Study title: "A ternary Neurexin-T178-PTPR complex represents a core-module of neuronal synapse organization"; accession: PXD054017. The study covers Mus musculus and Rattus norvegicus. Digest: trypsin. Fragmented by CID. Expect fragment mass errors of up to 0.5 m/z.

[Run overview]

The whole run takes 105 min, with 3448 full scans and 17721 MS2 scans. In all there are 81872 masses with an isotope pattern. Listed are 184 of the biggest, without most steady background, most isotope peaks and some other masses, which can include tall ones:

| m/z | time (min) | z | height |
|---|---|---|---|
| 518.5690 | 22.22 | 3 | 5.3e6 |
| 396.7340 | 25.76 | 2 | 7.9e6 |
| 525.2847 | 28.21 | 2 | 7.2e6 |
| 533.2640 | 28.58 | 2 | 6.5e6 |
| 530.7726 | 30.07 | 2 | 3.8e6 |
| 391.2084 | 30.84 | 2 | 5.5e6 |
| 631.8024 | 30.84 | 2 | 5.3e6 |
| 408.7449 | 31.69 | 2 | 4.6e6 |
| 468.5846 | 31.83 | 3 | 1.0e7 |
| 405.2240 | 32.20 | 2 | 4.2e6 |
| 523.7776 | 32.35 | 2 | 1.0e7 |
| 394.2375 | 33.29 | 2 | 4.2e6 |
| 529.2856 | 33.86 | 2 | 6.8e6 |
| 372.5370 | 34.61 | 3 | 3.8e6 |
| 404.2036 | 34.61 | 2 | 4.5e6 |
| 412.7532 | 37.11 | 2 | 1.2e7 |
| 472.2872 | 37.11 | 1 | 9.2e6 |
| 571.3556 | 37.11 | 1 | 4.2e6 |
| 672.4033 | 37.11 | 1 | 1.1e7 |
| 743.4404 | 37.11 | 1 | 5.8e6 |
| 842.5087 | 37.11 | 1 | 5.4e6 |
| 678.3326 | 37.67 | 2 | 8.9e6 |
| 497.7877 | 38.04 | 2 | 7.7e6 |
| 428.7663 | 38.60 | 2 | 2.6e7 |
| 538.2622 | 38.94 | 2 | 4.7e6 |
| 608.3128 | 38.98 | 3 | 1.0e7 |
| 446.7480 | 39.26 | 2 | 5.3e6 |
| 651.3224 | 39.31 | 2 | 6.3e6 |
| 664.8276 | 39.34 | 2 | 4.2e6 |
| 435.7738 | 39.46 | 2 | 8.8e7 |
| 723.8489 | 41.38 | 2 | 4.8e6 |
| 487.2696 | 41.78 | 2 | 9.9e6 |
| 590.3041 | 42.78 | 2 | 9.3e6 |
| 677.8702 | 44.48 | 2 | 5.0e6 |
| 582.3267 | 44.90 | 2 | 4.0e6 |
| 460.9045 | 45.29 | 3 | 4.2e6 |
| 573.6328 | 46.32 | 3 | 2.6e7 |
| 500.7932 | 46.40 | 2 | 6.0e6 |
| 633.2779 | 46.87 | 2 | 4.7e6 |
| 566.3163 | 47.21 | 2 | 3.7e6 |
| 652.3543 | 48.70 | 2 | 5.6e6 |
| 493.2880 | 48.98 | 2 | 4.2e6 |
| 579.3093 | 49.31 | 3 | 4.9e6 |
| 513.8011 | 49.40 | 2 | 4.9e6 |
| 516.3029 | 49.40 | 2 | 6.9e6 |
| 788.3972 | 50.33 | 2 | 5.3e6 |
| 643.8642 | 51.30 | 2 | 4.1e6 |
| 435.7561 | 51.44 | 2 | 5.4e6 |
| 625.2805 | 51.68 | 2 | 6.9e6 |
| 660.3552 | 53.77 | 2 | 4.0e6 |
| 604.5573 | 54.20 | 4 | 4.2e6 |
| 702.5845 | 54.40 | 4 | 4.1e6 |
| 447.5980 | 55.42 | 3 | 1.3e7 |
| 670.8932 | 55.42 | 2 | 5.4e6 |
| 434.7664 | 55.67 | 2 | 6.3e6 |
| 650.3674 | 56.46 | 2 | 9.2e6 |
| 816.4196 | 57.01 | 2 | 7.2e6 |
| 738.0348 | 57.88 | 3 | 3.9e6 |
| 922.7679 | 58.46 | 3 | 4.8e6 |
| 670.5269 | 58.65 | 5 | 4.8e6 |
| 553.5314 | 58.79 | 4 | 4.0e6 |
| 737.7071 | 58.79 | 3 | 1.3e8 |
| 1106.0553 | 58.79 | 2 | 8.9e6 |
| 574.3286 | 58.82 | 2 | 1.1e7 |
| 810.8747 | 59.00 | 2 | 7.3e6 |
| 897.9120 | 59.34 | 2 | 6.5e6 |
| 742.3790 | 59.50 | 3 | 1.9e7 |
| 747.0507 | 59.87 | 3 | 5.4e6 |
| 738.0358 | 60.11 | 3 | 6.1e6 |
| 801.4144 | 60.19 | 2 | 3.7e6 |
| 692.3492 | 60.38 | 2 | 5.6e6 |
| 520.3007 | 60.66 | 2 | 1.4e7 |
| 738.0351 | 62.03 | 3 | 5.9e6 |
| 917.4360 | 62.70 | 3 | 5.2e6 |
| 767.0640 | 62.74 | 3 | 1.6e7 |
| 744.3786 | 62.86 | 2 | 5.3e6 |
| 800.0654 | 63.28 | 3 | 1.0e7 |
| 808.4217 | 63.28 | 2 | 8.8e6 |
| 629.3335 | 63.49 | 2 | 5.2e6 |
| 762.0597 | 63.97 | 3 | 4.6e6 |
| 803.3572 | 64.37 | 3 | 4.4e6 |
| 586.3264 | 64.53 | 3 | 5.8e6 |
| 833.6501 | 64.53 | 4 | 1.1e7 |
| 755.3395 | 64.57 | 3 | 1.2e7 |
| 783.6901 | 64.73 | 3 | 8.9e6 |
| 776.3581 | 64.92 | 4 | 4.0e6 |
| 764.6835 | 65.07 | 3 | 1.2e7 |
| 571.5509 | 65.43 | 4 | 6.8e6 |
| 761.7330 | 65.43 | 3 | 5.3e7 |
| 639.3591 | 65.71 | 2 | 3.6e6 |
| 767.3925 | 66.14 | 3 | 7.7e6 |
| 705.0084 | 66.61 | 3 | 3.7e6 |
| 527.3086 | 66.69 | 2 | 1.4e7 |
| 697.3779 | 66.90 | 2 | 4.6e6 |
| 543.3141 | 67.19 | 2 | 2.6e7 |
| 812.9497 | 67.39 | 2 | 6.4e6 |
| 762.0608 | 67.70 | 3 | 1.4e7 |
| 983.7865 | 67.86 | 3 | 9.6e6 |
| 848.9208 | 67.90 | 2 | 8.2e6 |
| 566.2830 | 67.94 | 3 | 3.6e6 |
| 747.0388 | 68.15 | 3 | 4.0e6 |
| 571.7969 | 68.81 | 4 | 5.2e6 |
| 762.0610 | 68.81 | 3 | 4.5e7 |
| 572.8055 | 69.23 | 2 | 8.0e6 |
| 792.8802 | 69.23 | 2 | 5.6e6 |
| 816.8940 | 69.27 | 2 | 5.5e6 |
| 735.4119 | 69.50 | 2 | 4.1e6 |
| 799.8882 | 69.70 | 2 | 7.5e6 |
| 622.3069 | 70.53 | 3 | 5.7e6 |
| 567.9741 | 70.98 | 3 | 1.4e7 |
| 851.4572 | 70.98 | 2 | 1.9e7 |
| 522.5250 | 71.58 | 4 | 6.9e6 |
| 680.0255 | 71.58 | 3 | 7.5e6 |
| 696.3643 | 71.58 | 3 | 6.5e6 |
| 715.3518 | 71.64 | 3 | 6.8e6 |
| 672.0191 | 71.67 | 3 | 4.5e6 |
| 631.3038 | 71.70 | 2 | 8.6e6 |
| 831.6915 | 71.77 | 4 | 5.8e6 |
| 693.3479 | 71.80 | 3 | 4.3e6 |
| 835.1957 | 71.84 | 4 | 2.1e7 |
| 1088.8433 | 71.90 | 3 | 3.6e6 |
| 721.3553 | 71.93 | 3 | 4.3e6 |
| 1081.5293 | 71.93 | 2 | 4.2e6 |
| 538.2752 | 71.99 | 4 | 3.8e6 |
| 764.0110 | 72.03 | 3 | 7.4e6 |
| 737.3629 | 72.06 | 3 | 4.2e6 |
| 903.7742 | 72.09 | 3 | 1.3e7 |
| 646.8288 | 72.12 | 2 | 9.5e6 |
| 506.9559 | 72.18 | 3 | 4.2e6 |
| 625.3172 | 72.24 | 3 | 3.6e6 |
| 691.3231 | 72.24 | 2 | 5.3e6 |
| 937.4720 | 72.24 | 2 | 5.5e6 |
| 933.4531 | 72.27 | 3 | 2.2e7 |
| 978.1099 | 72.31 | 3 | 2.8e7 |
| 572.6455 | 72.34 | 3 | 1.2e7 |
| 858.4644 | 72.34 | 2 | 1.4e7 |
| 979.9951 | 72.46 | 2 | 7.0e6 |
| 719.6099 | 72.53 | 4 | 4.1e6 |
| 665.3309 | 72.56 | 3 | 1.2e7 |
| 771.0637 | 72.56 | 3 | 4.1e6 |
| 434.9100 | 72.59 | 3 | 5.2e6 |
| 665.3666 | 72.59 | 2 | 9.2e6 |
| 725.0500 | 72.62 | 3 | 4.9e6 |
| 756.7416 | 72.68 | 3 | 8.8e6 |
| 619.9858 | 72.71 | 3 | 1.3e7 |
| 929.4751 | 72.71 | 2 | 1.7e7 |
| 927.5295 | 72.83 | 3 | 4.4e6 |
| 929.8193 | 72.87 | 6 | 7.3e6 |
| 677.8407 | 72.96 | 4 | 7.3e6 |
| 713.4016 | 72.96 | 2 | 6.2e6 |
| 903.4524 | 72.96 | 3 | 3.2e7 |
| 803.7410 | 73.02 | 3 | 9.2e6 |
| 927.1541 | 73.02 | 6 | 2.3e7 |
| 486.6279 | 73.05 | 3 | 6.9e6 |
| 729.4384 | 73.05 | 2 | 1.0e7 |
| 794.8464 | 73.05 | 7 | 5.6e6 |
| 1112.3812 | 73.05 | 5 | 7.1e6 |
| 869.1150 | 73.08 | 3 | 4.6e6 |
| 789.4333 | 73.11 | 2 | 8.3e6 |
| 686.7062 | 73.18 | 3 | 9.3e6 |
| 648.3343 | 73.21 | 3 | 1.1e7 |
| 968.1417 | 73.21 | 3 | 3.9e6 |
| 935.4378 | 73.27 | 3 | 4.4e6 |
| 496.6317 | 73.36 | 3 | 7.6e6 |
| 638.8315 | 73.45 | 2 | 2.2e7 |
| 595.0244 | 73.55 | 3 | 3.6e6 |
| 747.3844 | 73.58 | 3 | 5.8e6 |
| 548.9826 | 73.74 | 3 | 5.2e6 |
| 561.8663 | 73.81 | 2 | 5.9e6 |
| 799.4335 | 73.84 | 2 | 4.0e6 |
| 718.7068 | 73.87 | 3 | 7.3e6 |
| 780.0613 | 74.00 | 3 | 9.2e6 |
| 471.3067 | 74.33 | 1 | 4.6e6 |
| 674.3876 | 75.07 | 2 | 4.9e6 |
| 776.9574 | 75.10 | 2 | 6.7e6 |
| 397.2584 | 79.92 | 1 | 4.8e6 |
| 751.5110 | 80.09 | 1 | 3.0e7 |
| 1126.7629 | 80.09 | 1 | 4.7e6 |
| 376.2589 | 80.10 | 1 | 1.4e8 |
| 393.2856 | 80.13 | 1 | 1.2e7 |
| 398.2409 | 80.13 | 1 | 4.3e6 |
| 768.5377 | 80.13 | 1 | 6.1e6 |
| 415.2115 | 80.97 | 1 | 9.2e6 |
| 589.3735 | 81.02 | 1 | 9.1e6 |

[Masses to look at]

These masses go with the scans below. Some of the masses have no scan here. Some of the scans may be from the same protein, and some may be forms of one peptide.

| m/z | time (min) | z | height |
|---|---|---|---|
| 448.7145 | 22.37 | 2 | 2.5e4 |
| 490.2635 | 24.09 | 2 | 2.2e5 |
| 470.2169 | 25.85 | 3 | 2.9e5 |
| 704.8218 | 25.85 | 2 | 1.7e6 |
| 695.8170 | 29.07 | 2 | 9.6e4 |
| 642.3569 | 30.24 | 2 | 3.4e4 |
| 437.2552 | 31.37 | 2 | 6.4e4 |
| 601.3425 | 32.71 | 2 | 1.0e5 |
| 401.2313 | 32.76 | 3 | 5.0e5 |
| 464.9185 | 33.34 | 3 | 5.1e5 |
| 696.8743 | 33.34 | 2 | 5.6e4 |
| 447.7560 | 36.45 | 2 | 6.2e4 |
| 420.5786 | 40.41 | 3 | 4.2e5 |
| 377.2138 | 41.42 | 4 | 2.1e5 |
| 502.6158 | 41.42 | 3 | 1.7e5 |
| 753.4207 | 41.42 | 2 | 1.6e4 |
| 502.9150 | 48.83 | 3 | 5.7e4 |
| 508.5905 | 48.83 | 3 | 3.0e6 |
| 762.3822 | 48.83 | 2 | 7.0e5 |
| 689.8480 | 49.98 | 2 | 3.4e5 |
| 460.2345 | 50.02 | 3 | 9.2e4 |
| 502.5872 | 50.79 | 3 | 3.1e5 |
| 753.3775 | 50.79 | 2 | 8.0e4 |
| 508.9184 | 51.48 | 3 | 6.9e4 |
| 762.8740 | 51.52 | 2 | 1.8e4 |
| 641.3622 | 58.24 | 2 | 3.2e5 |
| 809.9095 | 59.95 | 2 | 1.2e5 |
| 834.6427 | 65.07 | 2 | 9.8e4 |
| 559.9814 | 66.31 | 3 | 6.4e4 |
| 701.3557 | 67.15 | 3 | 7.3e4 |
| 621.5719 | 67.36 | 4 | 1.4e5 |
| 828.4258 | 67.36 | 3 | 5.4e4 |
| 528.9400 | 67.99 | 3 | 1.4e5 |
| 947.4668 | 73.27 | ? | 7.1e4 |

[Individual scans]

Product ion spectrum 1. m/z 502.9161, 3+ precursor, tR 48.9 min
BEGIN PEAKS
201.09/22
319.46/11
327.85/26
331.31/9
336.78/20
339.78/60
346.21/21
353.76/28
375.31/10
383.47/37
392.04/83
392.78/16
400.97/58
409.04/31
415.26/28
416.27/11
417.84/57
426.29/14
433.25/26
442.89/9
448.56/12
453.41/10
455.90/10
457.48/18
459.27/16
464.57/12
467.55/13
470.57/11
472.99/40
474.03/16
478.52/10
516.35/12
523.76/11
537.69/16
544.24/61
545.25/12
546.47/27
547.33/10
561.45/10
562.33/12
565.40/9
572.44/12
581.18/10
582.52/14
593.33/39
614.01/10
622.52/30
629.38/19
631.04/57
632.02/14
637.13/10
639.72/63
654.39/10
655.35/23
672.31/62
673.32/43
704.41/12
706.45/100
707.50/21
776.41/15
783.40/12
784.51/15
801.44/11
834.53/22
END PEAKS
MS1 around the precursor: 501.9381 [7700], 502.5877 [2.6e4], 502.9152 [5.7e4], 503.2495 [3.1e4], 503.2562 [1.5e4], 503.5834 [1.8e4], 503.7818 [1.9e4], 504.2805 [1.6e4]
Interpreted peaks:
346.21 y3
353.76 b6^2
400.97 y7^2
415.26 y4-H2O
417.84 b7^2
433.25 y4
562.33 y5
593.33 b5
639.72 y11^2
706.45 b6
707.50 b6 iso1
801.44 y7
834.53 b7
Proposed sequence: DLNHLLQQ(-nh3)ESGNR (confidence 0.90)

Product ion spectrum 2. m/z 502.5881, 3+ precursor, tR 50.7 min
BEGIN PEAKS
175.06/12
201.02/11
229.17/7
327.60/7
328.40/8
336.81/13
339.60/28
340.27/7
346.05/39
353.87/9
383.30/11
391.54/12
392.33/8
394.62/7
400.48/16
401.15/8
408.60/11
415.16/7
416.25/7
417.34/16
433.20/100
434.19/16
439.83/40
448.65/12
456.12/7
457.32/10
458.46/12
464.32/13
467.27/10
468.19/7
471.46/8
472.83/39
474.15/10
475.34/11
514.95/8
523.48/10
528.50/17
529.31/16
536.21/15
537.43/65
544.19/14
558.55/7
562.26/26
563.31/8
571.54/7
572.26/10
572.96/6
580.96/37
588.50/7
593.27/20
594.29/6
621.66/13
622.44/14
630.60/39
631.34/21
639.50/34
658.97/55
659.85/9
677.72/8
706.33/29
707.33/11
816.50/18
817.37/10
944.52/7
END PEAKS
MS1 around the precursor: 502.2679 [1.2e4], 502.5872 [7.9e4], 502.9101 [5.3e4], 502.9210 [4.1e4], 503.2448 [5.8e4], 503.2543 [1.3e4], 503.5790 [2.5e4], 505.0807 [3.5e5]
Interpreted peaks: no ion series assigned
Proposed sequence: unassigned

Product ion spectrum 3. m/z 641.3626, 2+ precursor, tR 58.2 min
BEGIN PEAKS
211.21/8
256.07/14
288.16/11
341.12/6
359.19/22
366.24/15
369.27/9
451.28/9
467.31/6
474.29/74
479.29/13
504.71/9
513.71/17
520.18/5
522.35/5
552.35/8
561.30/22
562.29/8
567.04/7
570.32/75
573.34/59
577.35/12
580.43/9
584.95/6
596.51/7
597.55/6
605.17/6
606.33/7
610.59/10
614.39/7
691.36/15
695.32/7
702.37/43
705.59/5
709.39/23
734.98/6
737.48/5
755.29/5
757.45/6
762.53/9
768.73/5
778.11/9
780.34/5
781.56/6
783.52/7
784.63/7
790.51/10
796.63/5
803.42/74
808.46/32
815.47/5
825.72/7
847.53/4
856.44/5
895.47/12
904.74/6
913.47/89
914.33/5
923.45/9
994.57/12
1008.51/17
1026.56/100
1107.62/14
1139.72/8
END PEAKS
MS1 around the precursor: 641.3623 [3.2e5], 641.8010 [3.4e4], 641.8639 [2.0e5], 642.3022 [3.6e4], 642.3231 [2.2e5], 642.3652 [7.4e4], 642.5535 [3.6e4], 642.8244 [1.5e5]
Interpreted peaks: no ion series assigned
Proposed sequence: no reliable match

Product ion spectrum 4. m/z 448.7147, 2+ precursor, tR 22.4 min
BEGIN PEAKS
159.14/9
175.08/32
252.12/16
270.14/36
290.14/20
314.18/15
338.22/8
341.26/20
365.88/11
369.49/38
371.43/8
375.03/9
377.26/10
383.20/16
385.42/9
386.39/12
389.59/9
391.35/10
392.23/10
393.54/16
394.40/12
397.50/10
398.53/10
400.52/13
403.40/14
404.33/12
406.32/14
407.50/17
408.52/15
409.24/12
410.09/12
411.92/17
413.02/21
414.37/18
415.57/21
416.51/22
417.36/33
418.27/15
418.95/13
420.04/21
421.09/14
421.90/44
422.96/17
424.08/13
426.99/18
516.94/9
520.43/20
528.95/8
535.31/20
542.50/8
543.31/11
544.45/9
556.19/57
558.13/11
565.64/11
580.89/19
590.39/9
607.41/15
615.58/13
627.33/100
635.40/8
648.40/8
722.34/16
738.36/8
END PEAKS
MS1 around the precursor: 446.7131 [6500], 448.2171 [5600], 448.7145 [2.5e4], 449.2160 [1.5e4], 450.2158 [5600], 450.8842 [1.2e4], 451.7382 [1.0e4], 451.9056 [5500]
Interpreted peaks:
175.08 y1
252.12 b2-H2O
270.14 b2
290.14 y2
341.26 b3
556.19 y4
627.33 y5
722.34 b6
738.36 y6-NH3
Proposed sequence: (fo)-LQAEHDR (confidence 0.85) or anything else (confidence 0.15)

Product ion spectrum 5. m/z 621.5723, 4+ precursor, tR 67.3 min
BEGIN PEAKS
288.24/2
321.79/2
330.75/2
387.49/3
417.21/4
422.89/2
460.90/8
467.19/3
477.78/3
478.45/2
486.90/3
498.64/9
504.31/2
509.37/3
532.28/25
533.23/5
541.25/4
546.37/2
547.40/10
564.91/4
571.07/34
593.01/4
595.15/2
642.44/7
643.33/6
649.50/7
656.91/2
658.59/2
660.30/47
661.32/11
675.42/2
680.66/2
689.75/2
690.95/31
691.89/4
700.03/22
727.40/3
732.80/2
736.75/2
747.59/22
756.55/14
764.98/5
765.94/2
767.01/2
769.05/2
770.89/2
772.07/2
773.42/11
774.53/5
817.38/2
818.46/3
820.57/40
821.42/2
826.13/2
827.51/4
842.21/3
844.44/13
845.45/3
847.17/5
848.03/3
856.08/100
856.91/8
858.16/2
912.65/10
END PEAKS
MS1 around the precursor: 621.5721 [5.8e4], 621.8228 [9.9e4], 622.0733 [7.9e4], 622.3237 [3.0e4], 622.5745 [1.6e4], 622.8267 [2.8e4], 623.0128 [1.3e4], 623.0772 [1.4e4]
Interpreted peaks:
288.24 y2
532.28 y4
533.23 y4 iso1
547.40 b14^3
571.07 b15^3
649.50 b11^2
660.30 y5
661.32 y5 iso1
690.95 b12-H2O^2
700.03 b12^2
747.59 b13-H2O^2
756.55 b13^2
773.42 y6
774.53 y6 iso1
820.57 b14^2
844.44 y7
845.45 y7 iso1
856.08 b15^2
912.65 b16^2
Proposed sequence: VSHE(-h2o)ENQHLQLTIQALQDELR (confidence 0.30) or VSHEE(-h2o)NQHLQLTIQALQDELR (confidence 0.30) or VS(-h2o)HEENQHLQLTIQALQDELR (confidence 0.25) or anything else (confidence 0.15)
Same sequence; the site is what is uncertain.

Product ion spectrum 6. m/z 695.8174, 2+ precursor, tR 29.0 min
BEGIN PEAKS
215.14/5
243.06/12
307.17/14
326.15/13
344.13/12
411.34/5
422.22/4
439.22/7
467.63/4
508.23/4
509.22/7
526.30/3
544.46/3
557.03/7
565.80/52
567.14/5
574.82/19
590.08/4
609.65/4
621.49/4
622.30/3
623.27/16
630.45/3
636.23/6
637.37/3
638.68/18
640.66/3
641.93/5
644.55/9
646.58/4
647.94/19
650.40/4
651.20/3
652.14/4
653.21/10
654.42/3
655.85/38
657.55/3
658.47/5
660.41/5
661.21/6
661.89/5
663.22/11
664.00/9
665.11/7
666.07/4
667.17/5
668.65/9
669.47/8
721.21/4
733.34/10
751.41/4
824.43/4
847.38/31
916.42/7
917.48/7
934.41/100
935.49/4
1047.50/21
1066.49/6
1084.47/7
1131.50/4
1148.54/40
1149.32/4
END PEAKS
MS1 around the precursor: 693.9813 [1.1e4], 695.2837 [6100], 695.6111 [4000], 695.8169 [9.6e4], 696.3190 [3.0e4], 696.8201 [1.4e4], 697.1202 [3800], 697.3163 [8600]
Interpreted peaks: no ion series assigned
Proposed sequence: no peptide assigned

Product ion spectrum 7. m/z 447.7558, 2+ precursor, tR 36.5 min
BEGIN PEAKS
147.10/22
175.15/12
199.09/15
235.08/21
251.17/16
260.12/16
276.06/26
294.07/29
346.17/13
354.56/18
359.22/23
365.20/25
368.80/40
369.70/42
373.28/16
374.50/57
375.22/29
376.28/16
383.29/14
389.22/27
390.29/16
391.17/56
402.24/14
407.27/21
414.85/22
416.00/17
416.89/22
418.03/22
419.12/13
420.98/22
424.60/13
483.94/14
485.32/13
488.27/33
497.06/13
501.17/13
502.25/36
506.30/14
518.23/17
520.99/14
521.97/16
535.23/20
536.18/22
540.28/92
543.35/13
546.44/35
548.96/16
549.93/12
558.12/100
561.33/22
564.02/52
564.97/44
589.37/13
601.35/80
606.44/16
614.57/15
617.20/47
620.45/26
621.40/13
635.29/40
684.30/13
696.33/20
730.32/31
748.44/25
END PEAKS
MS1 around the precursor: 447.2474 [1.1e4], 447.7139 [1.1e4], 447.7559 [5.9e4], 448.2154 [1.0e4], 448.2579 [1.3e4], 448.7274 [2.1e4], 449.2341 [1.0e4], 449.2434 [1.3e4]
Interpreted peaks:
147.10 y1
260.12 y2
276.06 b2-H2O
294.07 b2
359.22 y3
369.70 y6^2
389.22 b3-H2O
407.27 b3
488.27 y4
518.23 b4-H2O
536.18 b4
601.35 y5
635.29 b5
730.32 b6-H2O
748.44 b6
Proposed sequence: (fo)-QHIEVLK (confidence 0.85) or anything else (confidence 0.15)

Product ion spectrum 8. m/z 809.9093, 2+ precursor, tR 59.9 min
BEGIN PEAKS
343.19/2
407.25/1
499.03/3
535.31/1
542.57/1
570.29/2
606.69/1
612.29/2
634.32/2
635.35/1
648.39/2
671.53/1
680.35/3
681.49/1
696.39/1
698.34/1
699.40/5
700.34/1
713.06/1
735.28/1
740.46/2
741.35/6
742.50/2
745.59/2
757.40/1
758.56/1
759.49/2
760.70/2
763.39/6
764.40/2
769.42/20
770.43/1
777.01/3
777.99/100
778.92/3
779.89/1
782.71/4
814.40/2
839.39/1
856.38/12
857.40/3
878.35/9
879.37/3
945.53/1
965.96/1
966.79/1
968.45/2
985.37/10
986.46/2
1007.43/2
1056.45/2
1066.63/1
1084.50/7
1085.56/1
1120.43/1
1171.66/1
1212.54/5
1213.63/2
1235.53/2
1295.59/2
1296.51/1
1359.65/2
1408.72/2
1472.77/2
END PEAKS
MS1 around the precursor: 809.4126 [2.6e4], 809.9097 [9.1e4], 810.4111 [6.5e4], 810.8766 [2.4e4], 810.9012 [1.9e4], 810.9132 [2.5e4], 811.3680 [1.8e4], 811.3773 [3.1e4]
Interpreted peaks:
634.32 y5
680.35 b11^2
741.35 b6
742.50 b6 iso1
763.39 y6
764.40 y6 iso1
856.38 b7
857.40 b7 iso1
878.35 y7
879.37 y7 iso1
985.37 b8
986.46 b8 iso1
1007.43 y8
1056.45 a9
1084.50 b9
1085.56 b9 iso1
1212.54 b10
1213.63 b10 iso1
Proposed sequence: NIRDLEDEVQM(ox)LK (confidence 0.99)

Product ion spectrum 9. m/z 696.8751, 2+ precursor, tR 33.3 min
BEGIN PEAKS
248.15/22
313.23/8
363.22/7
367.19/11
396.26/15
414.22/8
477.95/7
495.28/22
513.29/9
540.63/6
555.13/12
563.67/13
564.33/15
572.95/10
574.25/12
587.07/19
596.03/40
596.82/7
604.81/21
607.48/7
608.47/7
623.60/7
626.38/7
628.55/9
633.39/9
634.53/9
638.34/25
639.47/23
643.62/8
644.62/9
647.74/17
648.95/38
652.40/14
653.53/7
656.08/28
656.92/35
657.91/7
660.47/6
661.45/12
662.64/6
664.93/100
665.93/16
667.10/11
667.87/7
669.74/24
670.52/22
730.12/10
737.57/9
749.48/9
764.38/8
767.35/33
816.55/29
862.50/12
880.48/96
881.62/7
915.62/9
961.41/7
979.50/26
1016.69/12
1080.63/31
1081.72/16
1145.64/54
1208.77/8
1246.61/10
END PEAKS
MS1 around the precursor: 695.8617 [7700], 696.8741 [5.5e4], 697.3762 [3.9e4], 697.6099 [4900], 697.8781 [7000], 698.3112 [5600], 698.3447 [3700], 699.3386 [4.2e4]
Interpreted peaks:
248.15 y2
313.23 b3
363.22 y3
396.26 b4-H2O
414.22 b4
495.28 b5-H2O
513.29 b5
596.03 y10-H2O^2
604.81 y10^2
608.47 b6-H2O
626.38 b6
638.34 y5
661.45 y11^2
767.35 y6
862.50 y7-H2O
880.48 y7
881.62 y7 iso1
961.41 y8-H2O
979.50 y8
1080.63 y9
1081.72 y9 iso1
1145.64 b10
1208.77 y10
1246.61 b11
Proposed sequence: ALQTVIEM(ox)KDTK (confidence 0.99)

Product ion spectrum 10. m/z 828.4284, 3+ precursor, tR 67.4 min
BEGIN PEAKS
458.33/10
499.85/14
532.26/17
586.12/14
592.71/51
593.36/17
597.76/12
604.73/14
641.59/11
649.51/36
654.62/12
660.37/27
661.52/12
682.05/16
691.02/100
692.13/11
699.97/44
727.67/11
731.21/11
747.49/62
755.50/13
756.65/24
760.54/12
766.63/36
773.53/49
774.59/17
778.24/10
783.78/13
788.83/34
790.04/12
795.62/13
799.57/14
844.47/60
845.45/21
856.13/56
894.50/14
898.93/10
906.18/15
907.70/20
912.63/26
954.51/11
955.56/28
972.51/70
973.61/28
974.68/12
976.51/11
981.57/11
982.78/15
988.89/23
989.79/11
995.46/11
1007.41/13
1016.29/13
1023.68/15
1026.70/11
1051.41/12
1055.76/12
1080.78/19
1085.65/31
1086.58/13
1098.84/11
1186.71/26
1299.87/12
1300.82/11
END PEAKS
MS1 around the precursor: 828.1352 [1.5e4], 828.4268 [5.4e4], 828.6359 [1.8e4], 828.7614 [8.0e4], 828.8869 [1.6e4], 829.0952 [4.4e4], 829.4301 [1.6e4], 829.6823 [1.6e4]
Interpreted peaks:
532.26 y4
592.71 b10^2
649.51 b11^2
660.37 y5
661.52 y5 iso1
691.02 b12-H2O^2
699.97 b12^2
747.49 b13-H2O^2
756.65 b13^2
766.63 y19^3
773.53 y6
774.59 y6 iso1
844.47 y7
845.45 y7 iso1
856.13 b15^2
912.63 b16^2
954.51 y8-H2O
955.56 y8-NH3
972.51 y8
973.61 y8 iso1
976.51 b17^2
1016.29 y17^2
1080.78 y18^2
1085.65 y9
1086.58 y9 iso1
1098.84 b19^2
1186.71 y10
1299.87 y11
1300.82 y11 iso1
Proposed sequence: VSHEE(-h2o)NQHLQLTIQALQDELR (confidence 0.50) or VSHE(-h2o)ENQHLQLTIQALQDELR (confidence 0.15) or anything else (confidence 0.35)
Same sequence; the site is what is uncertain.

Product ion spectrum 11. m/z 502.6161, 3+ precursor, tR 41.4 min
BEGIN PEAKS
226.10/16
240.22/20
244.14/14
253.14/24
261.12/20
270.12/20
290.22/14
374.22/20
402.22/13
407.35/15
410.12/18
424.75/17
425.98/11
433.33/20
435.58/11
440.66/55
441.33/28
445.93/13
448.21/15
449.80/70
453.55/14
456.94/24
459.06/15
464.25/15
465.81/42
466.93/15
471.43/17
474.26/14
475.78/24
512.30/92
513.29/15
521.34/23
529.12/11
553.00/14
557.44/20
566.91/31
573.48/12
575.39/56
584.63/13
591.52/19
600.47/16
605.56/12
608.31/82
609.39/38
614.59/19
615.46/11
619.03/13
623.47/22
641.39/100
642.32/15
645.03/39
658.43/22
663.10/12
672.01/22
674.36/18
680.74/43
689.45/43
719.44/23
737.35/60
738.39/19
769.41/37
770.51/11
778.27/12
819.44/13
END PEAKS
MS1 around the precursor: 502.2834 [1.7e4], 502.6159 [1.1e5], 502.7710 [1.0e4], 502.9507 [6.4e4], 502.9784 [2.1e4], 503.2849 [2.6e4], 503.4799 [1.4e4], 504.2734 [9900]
Interpreted peaks:
244.14 y2-NH3
253.14 b2-NH3
261.12 y2
270.12 b2
374.22 y3
433.33 y7^2
449.80 b7^2
512.30 b4
513.29 b4 iso1
521.34 y4
566.91 b9^2
608.31 y5
609.39 y5 iso1
619.03 y10^2
623.47 b10^2
641.39 b5
642.32 b5 iso1
680.74 b11^2
737.35 y6
738.39 y6 iso1
769.41 b6
770.51 b6 iso1
Proposed sequence: LRLEEKESFLNK (confidence 0.99)

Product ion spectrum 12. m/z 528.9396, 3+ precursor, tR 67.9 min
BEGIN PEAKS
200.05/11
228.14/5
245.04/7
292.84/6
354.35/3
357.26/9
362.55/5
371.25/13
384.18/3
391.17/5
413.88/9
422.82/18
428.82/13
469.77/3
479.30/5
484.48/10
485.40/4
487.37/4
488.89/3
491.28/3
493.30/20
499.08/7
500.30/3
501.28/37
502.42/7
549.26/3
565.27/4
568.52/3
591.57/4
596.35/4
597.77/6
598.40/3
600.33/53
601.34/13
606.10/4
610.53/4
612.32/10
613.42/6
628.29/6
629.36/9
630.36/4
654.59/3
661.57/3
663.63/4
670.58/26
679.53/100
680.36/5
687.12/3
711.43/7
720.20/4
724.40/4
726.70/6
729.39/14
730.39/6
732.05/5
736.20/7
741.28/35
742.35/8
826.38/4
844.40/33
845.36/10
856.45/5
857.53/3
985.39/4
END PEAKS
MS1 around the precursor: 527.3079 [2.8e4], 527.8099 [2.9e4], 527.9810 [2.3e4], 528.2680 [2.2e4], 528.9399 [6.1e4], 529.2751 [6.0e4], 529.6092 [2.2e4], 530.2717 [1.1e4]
Interpreted peaks: no ion series assigned
Proposed sequence: no reliable match

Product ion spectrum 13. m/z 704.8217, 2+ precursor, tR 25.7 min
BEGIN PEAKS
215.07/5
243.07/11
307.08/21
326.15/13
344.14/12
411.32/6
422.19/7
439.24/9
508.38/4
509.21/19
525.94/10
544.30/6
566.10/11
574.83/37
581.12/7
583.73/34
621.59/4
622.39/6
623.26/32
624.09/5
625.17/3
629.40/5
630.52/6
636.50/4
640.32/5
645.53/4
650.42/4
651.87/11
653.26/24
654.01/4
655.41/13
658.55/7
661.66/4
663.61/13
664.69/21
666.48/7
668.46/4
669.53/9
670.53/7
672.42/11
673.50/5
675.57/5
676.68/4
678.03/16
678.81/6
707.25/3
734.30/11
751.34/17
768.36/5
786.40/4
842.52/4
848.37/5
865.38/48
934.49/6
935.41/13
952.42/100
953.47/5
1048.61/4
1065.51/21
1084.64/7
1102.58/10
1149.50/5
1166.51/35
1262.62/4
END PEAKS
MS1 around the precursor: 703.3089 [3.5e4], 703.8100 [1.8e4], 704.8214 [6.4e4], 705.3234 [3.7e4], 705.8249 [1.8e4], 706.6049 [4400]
Interpreted peaks:
215.07 a2
243.07 b2
307.08 y2
326.15 b3-H2O
344.14 b3
422.19 y3
439.24 b4-H2O
509.21 y4
544.30 b5
574.83 y10-H2O^2
583.73 y10^2
623.26 y5
624.09 y5 iso1
640.32 b6-H2O
734.30 y6-NH3
751.34 y6
768.36 b7-H2O
786.40 b7
848.37 y7-NH3
865.38 y7
934.49 y8-H2O
935.41 y8-NH3
952.42 y8
953.47 y8 iso1
1065.51 y9
1084.64 b10-H2O
1102.58 b10
1149.50 y10-NH3
1166.51 y10
1262.62 b11
Proposed sequence: LETLSNQNSDC(cam)K (confidence 0.99)

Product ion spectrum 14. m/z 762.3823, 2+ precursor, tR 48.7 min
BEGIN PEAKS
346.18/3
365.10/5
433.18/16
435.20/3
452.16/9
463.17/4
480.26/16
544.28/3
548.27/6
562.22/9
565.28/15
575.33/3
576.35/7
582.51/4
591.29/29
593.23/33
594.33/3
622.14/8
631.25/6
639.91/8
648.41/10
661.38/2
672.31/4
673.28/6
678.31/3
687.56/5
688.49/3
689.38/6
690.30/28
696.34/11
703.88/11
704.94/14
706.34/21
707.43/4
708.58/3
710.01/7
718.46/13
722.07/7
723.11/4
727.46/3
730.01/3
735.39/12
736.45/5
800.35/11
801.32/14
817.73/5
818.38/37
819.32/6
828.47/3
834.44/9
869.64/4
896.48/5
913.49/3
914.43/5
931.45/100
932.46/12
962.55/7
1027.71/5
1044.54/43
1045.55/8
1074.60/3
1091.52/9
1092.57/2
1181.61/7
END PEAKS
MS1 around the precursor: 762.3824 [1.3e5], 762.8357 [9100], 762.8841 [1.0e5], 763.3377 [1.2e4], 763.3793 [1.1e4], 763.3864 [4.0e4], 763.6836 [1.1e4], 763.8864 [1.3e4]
Compared with scan 1, this peptide measures about 17.02 Da heavier. The peaks in common include scan 1's b5, b6, b7, y3, y4 and y5. Shifted by that mass, divided by the ion's charge: scan 1's y7 to 818.38, y11^2 to 648.41.
Interpreted peaks:
346.18 y3
433.18 y4
452.16 a4
463.17 b4-NH3
480.26 b4
544.28 y5-H2O
562.22 y5
565.28 a5
575.33 b5-H2O
576.35 b5-NH3
591.29 y10^2
593.23 b5
594.33 b5 iso1
648.41 y11^2
672.31 y6-H2O
673.28 y6-NH3
689.38 b6-NH3
690.30 y6
704.94 y12^2
706.34 b6
707.43 b6 iso1
800.35 y7-H2O
801.32 y7-NH3
818.38 y7
819.32 y7 iso1
834.44 b7
913.49 y8-H2O
914.43 y8-NH3
931.45 y8
932.46 y8 iso1
962.55 b8
1044.54 y9
1045.55 y9 iso1
1074.60 b9-NH3
1091.52 b9
1092.57 b9 iso1
1181.61 y10
Proposed sequence: DLNHLLQQESGNR (confidence 0.99)

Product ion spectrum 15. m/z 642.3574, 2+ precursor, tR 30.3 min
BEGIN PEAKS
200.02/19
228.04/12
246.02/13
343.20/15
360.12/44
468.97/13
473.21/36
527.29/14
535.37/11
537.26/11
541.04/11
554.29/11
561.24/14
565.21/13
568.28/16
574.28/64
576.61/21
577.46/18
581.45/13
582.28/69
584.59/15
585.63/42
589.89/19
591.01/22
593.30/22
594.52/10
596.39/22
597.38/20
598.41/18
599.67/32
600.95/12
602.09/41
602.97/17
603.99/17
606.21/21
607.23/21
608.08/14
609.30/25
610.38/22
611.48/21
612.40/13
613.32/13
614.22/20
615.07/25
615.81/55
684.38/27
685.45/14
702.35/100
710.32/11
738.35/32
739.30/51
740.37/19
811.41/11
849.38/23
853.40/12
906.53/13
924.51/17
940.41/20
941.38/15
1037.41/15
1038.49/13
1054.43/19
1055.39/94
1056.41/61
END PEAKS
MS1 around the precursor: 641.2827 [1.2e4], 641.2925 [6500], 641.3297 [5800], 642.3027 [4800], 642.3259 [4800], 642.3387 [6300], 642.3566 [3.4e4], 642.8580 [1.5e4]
Interpreted peaks:
246.02 y2
360.12 y3
473.21 y4
554.29 a5
565.21 b5-NH3
574.28 y5
582.28 b5
585.63 y10^2
684.38 y6-H2O
685.45 y6-H2O iso1
702.35 y6
710.32 b6
811.41 b7
906.53 b8-H2O
924.51 b8
Proposed sequence: IET(-h2o)QKQTLNAR (confidence 0.15) or IE(-h2o)TQKQTLNAR (confidence 0.15) or anything else (confidence 0.70)
Same sequence; the site is what is uncertain.

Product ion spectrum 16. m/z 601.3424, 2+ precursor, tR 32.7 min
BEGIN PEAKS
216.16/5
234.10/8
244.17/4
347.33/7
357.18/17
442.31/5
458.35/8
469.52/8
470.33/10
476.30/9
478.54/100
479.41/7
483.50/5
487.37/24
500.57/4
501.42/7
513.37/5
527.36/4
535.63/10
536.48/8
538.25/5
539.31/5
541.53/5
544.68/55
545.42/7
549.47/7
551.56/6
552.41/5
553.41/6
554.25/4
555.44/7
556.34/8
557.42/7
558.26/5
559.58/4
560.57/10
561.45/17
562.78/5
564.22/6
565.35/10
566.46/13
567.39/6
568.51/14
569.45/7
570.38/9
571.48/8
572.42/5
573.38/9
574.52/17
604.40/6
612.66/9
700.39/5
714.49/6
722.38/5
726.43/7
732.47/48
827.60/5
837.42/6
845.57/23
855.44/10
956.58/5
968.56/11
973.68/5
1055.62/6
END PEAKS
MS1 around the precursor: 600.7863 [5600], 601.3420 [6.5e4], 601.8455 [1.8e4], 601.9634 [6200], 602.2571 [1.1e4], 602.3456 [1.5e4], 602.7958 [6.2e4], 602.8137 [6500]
Interpreted peaks:
216.16 y2-H2O
234.10 y2
347.33 y3
357.18 b3
442.31 a4
458.35 y4-H2O
470.33 b4
476.30 y4
478.54 y8-H2O^2
487.37 y8^2
544.68 y9^2
570.38 a5
604.40 y5
714.49 y6-H2O
726.43 b6
732.47 y6
837.42 b7-H2O
845.57 y7
855.44 b7
956.58 y8-NH3
968.56 b8
973.68 y8
1055.62 b9
Proposed sequence: IDQLKQELSK (confidence 0.99)

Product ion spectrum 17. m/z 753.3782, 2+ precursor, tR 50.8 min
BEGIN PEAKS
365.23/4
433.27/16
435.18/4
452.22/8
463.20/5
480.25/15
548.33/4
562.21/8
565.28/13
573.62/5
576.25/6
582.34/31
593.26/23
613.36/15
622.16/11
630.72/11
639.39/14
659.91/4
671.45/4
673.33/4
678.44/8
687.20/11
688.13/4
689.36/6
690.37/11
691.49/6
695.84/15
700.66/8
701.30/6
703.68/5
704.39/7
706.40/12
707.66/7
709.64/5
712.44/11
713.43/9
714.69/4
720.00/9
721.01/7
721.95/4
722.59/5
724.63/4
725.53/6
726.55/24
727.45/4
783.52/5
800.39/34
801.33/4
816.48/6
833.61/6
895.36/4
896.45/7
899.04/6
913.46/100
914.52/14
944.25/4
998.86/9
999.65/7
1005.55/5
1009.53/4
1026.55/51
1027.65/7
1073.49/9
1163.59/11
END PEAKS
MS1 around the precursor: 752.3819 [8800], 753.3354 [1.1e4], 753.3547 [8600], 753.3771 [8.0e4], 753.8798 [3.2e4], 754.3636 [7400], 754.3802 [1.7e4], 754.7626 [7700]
Interpreted peaks: no ion series assigned
Proposed sequence: unidentified

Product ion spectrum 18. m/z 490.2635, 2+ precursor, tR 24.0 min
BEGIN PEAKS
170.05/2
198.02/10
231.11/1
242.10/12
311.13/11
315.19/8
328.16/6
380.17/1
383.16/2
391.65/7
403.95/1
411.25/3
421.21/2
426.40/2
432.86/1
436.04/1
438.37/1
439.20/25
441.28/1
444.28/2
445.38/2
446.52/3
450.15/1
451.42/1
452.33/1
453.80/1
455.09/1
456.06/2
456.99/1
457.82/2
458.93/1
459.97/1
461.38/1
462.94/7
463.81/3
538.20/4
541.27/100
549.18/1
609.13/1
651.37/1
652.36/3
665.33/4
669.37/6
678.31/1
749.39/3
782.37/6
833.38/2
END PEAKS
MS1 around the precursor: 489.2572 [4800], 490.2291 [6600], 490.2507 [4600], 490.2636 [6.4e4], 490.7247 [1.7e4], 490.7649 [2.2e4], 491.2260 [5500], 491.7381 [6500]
Interpreted peaks:
198.02 b2
311.13 b3
315.19 y3
391.65 y7^2
411.25 a4
439.20 b4
541.27 y5
652.36 y6-NH3
665.33 b6
669.37 y6
782.37 y7
Proposed sequence: S(-h2o)QLQPEPAK (confidence 0.85) or anything else (confidence 0.15)

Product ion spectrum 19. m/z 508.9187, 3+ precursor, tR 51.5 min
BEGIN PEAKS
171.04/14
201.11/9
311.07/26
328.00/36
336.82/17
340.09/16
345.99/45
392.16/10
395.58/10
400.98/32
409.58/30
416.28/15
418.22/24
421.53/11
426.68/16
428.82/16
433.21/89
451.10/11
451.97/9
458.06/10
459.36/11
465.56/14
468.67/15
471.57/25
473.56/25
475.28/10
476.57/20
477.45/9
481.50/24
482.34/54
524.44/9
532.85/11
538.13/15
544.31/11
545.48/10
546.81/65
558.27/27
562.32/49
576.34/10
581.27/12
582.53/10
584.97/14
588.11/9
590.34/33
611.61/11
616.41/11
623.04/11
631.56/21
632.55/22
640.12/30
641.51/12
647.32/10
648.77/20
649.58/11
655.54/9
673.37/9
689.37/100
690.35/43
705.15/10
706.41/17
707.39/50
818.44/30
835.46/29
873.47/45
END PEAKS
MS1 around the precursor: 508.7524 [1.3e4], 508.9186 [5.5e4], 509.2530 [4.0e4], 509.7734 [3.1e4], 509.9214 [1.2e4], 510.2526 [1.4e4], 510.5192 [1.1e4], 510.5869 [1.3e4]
Relative to scan 14, this peptide measures about 0.98 Da heavier. The peaks in common include scan 14's y4, y5, y7 and y11^2.
Interpreted peaks:
201.11 a2
345.99 y6^2
418.22 b7^2
433.21 y4
482.34 b8^2
544.31 y5-H2O
546.81 b9^2
562.32 y5
576.34 b5-H2O
590.34 b10^2
648.77 y11^2
689.37 b6-H2O
707.39 b6
818.44 y7
835.46 b7
Proposed sequence: DLN(deam)HLLQQESGNR (confidence 0.95)

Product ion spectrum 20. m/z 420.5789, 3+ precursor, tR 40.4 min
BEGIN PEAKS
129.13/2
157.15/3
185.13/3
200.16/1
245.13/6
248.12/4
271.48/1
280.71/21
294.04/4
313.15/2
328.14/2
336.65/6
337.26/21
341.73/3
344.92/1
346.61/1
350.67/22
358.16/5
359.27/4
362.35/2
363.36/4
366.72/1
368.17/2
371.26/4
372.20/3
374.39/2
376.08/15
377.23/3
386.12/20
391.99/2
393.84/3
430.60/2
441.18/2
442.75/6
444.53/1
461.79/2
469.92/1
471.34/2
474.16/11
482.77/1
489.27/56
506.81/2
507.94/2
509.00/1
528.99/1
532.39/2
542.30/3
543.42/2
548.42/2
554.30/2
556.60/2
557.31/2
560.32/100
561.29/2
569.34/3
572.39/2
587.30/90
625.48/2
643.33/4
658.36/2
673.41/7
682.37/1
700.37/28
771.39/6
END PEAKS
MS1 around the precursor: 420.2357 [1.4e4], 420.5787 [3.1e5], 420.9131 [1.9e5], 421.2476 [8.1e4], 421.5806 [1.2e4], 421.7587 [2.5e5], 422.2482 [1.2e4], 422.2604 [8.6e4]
Interpreted peaks:
245.13 y4^2
248.12 y2
280.71 y5^2
294.04 b5^2
337.26 y6^2
350.67 b6^2
358.16 y3-H2O
376.08 y3
386.12 b7^2
393.84 y7^2
442.75 b8^2
471.34 y4-H2O
474.16 b4
489.27 y4
506.81 b9^2
542.30 y5-H2O
560.32 y5
561.29 y5 iso1
587.30 b5
673.41 y6
700.37 b6
771.39 b7
Proposed sequence: KDTELLALQTK (confidence 0.65) or KESELLALQTK (confidence 0.25)
The fragments do not clearly separate these candidates.

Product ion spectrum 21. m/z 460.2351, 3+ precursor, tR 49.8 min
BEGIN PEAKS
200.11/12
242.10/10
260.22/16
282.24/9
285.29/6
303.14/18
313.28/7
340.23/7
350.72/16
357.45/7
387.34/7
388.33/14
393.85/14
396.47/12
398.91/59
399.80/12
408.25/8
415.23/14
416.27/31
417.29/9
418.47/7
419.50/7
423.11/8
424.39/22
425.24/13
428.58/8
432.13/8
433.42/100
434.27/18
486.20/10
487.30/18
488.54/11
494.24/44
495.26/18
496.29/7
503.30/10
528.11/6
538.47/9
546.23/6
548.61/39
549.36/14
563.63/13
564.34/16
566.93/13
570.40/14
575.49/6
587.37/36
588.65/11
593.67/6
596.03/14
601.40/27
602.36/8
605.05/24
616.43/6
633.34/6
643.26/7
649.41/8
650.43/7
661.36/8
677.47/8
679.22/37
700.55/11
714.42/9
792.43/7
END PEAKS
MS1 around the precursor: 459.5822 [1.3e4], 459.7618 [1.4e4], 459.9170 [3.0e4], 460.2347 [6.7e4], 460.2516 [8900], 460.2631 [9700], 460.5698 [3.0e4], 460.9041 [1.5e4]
Interpreted peaks:
260.22 y2
340.23 b6^2
350.72 y6^2
388.33 y3
408.25 y7^2
538.47 y9^2
546.23 b5-H2O
564.34 b5
587.37 y5
679.22 b6
700.55 y6
792.43 b7
Proposed sequence: DSTM(ox)LDLQAQLK (confidence 0.99)

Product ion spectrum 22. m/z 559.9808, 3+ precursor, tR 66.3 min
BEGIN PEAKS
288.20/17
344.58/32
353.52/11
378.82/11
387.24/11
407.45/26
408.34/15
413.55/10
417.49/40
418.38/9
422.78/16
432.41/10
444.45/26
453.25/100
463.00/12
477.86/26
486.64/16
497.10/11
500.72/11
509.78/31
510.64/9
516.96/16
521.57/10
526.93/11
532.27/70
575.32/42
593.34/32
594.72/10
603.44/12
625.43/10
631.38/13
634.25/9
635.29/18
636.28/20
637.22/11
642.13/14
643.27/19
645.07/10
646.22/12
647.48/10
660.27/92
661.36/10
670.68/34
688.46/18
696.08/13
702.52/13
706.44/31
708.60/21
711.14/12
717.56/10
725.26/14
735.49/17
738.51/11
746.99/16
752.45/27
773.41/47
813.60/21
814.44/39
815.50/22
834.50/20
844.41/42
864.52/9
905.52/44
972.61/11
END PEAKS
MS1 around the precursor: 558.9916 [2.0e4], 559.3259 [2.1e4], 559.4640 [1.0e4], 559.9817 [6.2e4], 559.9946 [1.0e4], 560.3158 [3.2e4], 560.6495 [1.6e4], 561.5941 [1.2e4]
Interpreted peaks:
288.20 y2
387.24 y6^2
422.78 y7^2
453.25 b8^2
509.78 b9^2
532.27 y4
575.32 b5-H2O
593.34 b5
631.38 b11^2
643.27 y5-NH3
660.27 y5
661.36 y5 iso1
688.46 b6-H2O
696.08 b12^2
706.44 b6
752.45 b13^2
773.41 y6
834.50 b7
844.41 y7
905.52 b8
Proposed sequence: HLQLTIQALQDELR (confidence 0.99)

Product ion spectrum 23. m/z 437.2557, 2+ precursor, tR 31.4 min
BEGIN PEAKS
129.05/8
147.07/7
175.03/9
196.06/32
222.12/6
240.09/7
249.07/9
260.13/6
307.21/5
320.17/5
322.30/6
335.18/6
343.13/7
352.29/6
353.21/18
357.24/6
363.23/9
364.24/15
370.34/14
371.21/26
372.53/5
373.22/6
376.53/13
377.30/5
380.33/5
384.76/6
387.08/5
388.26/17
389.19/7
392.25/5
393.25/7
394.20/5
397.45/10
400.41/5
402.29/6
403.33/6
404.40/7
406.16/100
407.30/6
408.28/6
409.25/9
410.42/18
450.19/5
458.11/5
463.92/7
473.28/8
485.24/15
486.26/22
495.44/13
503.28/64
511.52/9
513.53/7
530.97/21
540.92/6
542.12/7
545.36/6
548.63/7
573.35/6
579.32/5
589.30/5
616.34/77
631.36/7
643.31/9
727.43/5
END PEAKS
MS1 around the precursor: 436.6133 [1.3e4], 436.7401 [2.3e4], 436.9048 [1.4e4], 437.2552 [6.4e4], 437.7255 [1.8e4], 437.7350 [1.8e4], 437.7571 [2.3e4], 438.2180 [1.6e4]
Interpreted peaks:
129.05 y1-H2O
147.07 y1
240.09 b2-H2O
260.13 y2
353.21 b3-H2O
370.34 y3-H2O
371.21 b3
388.26 y3
485.24 y4-H2O
486.26 b4
503.28 y4
616.34 y5
Proposed sequence: (fo)-TKIDQLK (confidence 0.80) or anything else (confidence 0.20)

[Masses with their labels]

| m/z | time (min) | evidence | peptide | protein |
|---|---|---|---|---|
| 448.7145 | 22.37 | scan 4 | (fo)-LQAEHDR | Erc2 |
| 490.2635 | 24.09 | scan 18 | S(-h2o)QLQPEPAK | Erc2 |
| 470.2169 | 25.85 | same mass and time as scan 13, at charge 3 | LETLSNQNSDC(cam)K | Erc2 |
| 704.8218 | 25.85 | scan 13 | LETLSNQNSDC(cam)K | Erc2 |
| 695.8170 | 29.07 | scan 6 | unassigned | - |
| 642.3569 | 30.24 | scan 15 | IET(-h2o)QKQTLNAR (only a guess) | Erc2 (or a close relative), if the peptide is right |
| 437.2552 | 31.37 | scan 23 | (fo)-TKIDQLK (uncertain) | Erc2, if the peptide is right |
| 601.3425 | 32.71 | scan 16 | IDQLKQELSK | Erc2 |
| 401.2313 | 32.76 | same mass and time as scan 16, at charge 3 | IDQLKQELSK | Erc2 |
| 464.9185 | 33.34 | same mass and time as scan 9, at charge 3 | ALQTVIEM(ox)KDTK | Erc2 |
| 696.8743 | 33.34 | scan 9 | ALQTVIEM(ox)KDTK | Erc2 |
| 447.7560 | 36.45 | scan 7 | (fo)-QHIEVLK | Erc2 (or a close relative) |
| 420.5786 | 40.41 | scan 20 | KDTELLALQTK (uncertain) | - |
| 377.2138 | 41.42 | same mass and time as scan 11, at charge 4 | LRLEEKESFLNK | Erc2 |
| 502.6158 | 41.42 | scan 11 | LRLEEKESFLNK | Erc2 |
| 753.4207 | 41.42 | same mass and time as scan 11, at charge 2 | LRLEEKESFLNK | Erc2 |
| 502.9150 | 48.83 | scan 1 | DLNHLLQQ(-nh3)ESGNR | Erc2 |
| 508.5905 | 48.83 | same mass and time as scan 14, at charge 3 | DLNHLLQQESGNR | Erc2 |
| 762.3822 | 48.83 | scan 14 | DLNHLLQQESGNR | Erc2 |
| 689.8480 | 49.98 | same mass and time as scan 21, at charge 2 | DSTM(ox)LDLQAQLK | Erc2 |
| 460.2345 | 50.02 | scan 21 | DSTM(ox)LDLQAQLK | Erc2 |
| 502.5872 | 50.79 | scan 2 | unassigned | - |
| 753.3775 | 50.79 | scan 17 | unassigned | - |
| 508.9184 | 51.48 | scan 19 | DLN(deam)HLLQQESGNR | Erc2 |
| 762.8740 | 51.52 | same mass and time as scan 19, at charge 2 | DLN(deam)HLLQQESGNR | Erc2 |
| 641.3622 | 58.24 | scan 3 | unassigned | - |
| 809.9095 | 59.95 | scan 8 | NIRDLEDEVQM(ox)LK | Erc2 |
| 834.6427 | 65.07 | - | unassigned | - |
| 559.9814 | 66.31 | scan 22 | HLQLTIQALQDELR | Erc2 |
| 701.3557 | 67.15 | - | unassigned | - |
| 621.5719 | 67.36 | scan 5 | VSHE(-h2o)ENQHLQLTIQALQDELR (site uncertain) | Erc2 |
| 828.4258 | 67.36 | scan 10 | VSHEE(-h2o)NQHLQLTIQALQDELR (only a guess) | Erc2, if the peptide is right |
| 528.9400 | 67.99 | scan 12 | unassigned | - |
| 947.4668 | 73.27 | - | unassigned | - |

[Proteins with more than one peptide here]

- Scans 1, 4, 5, 7, 8, 9, 11, 13, 14, 16, 18, 19, 21 and 22: 12 peptides of ERC protein 2 (Erc2, Q6PH08). These scans cover residues 144-155, 213-233, 237-249, 266-272, 364-372, 375-386, 393-405, 436-445, 457-475 and 497-508 of its 957 residues. 1 of the peptides could also come from a close relative. Scans 10, 15 and 23 may belong here too.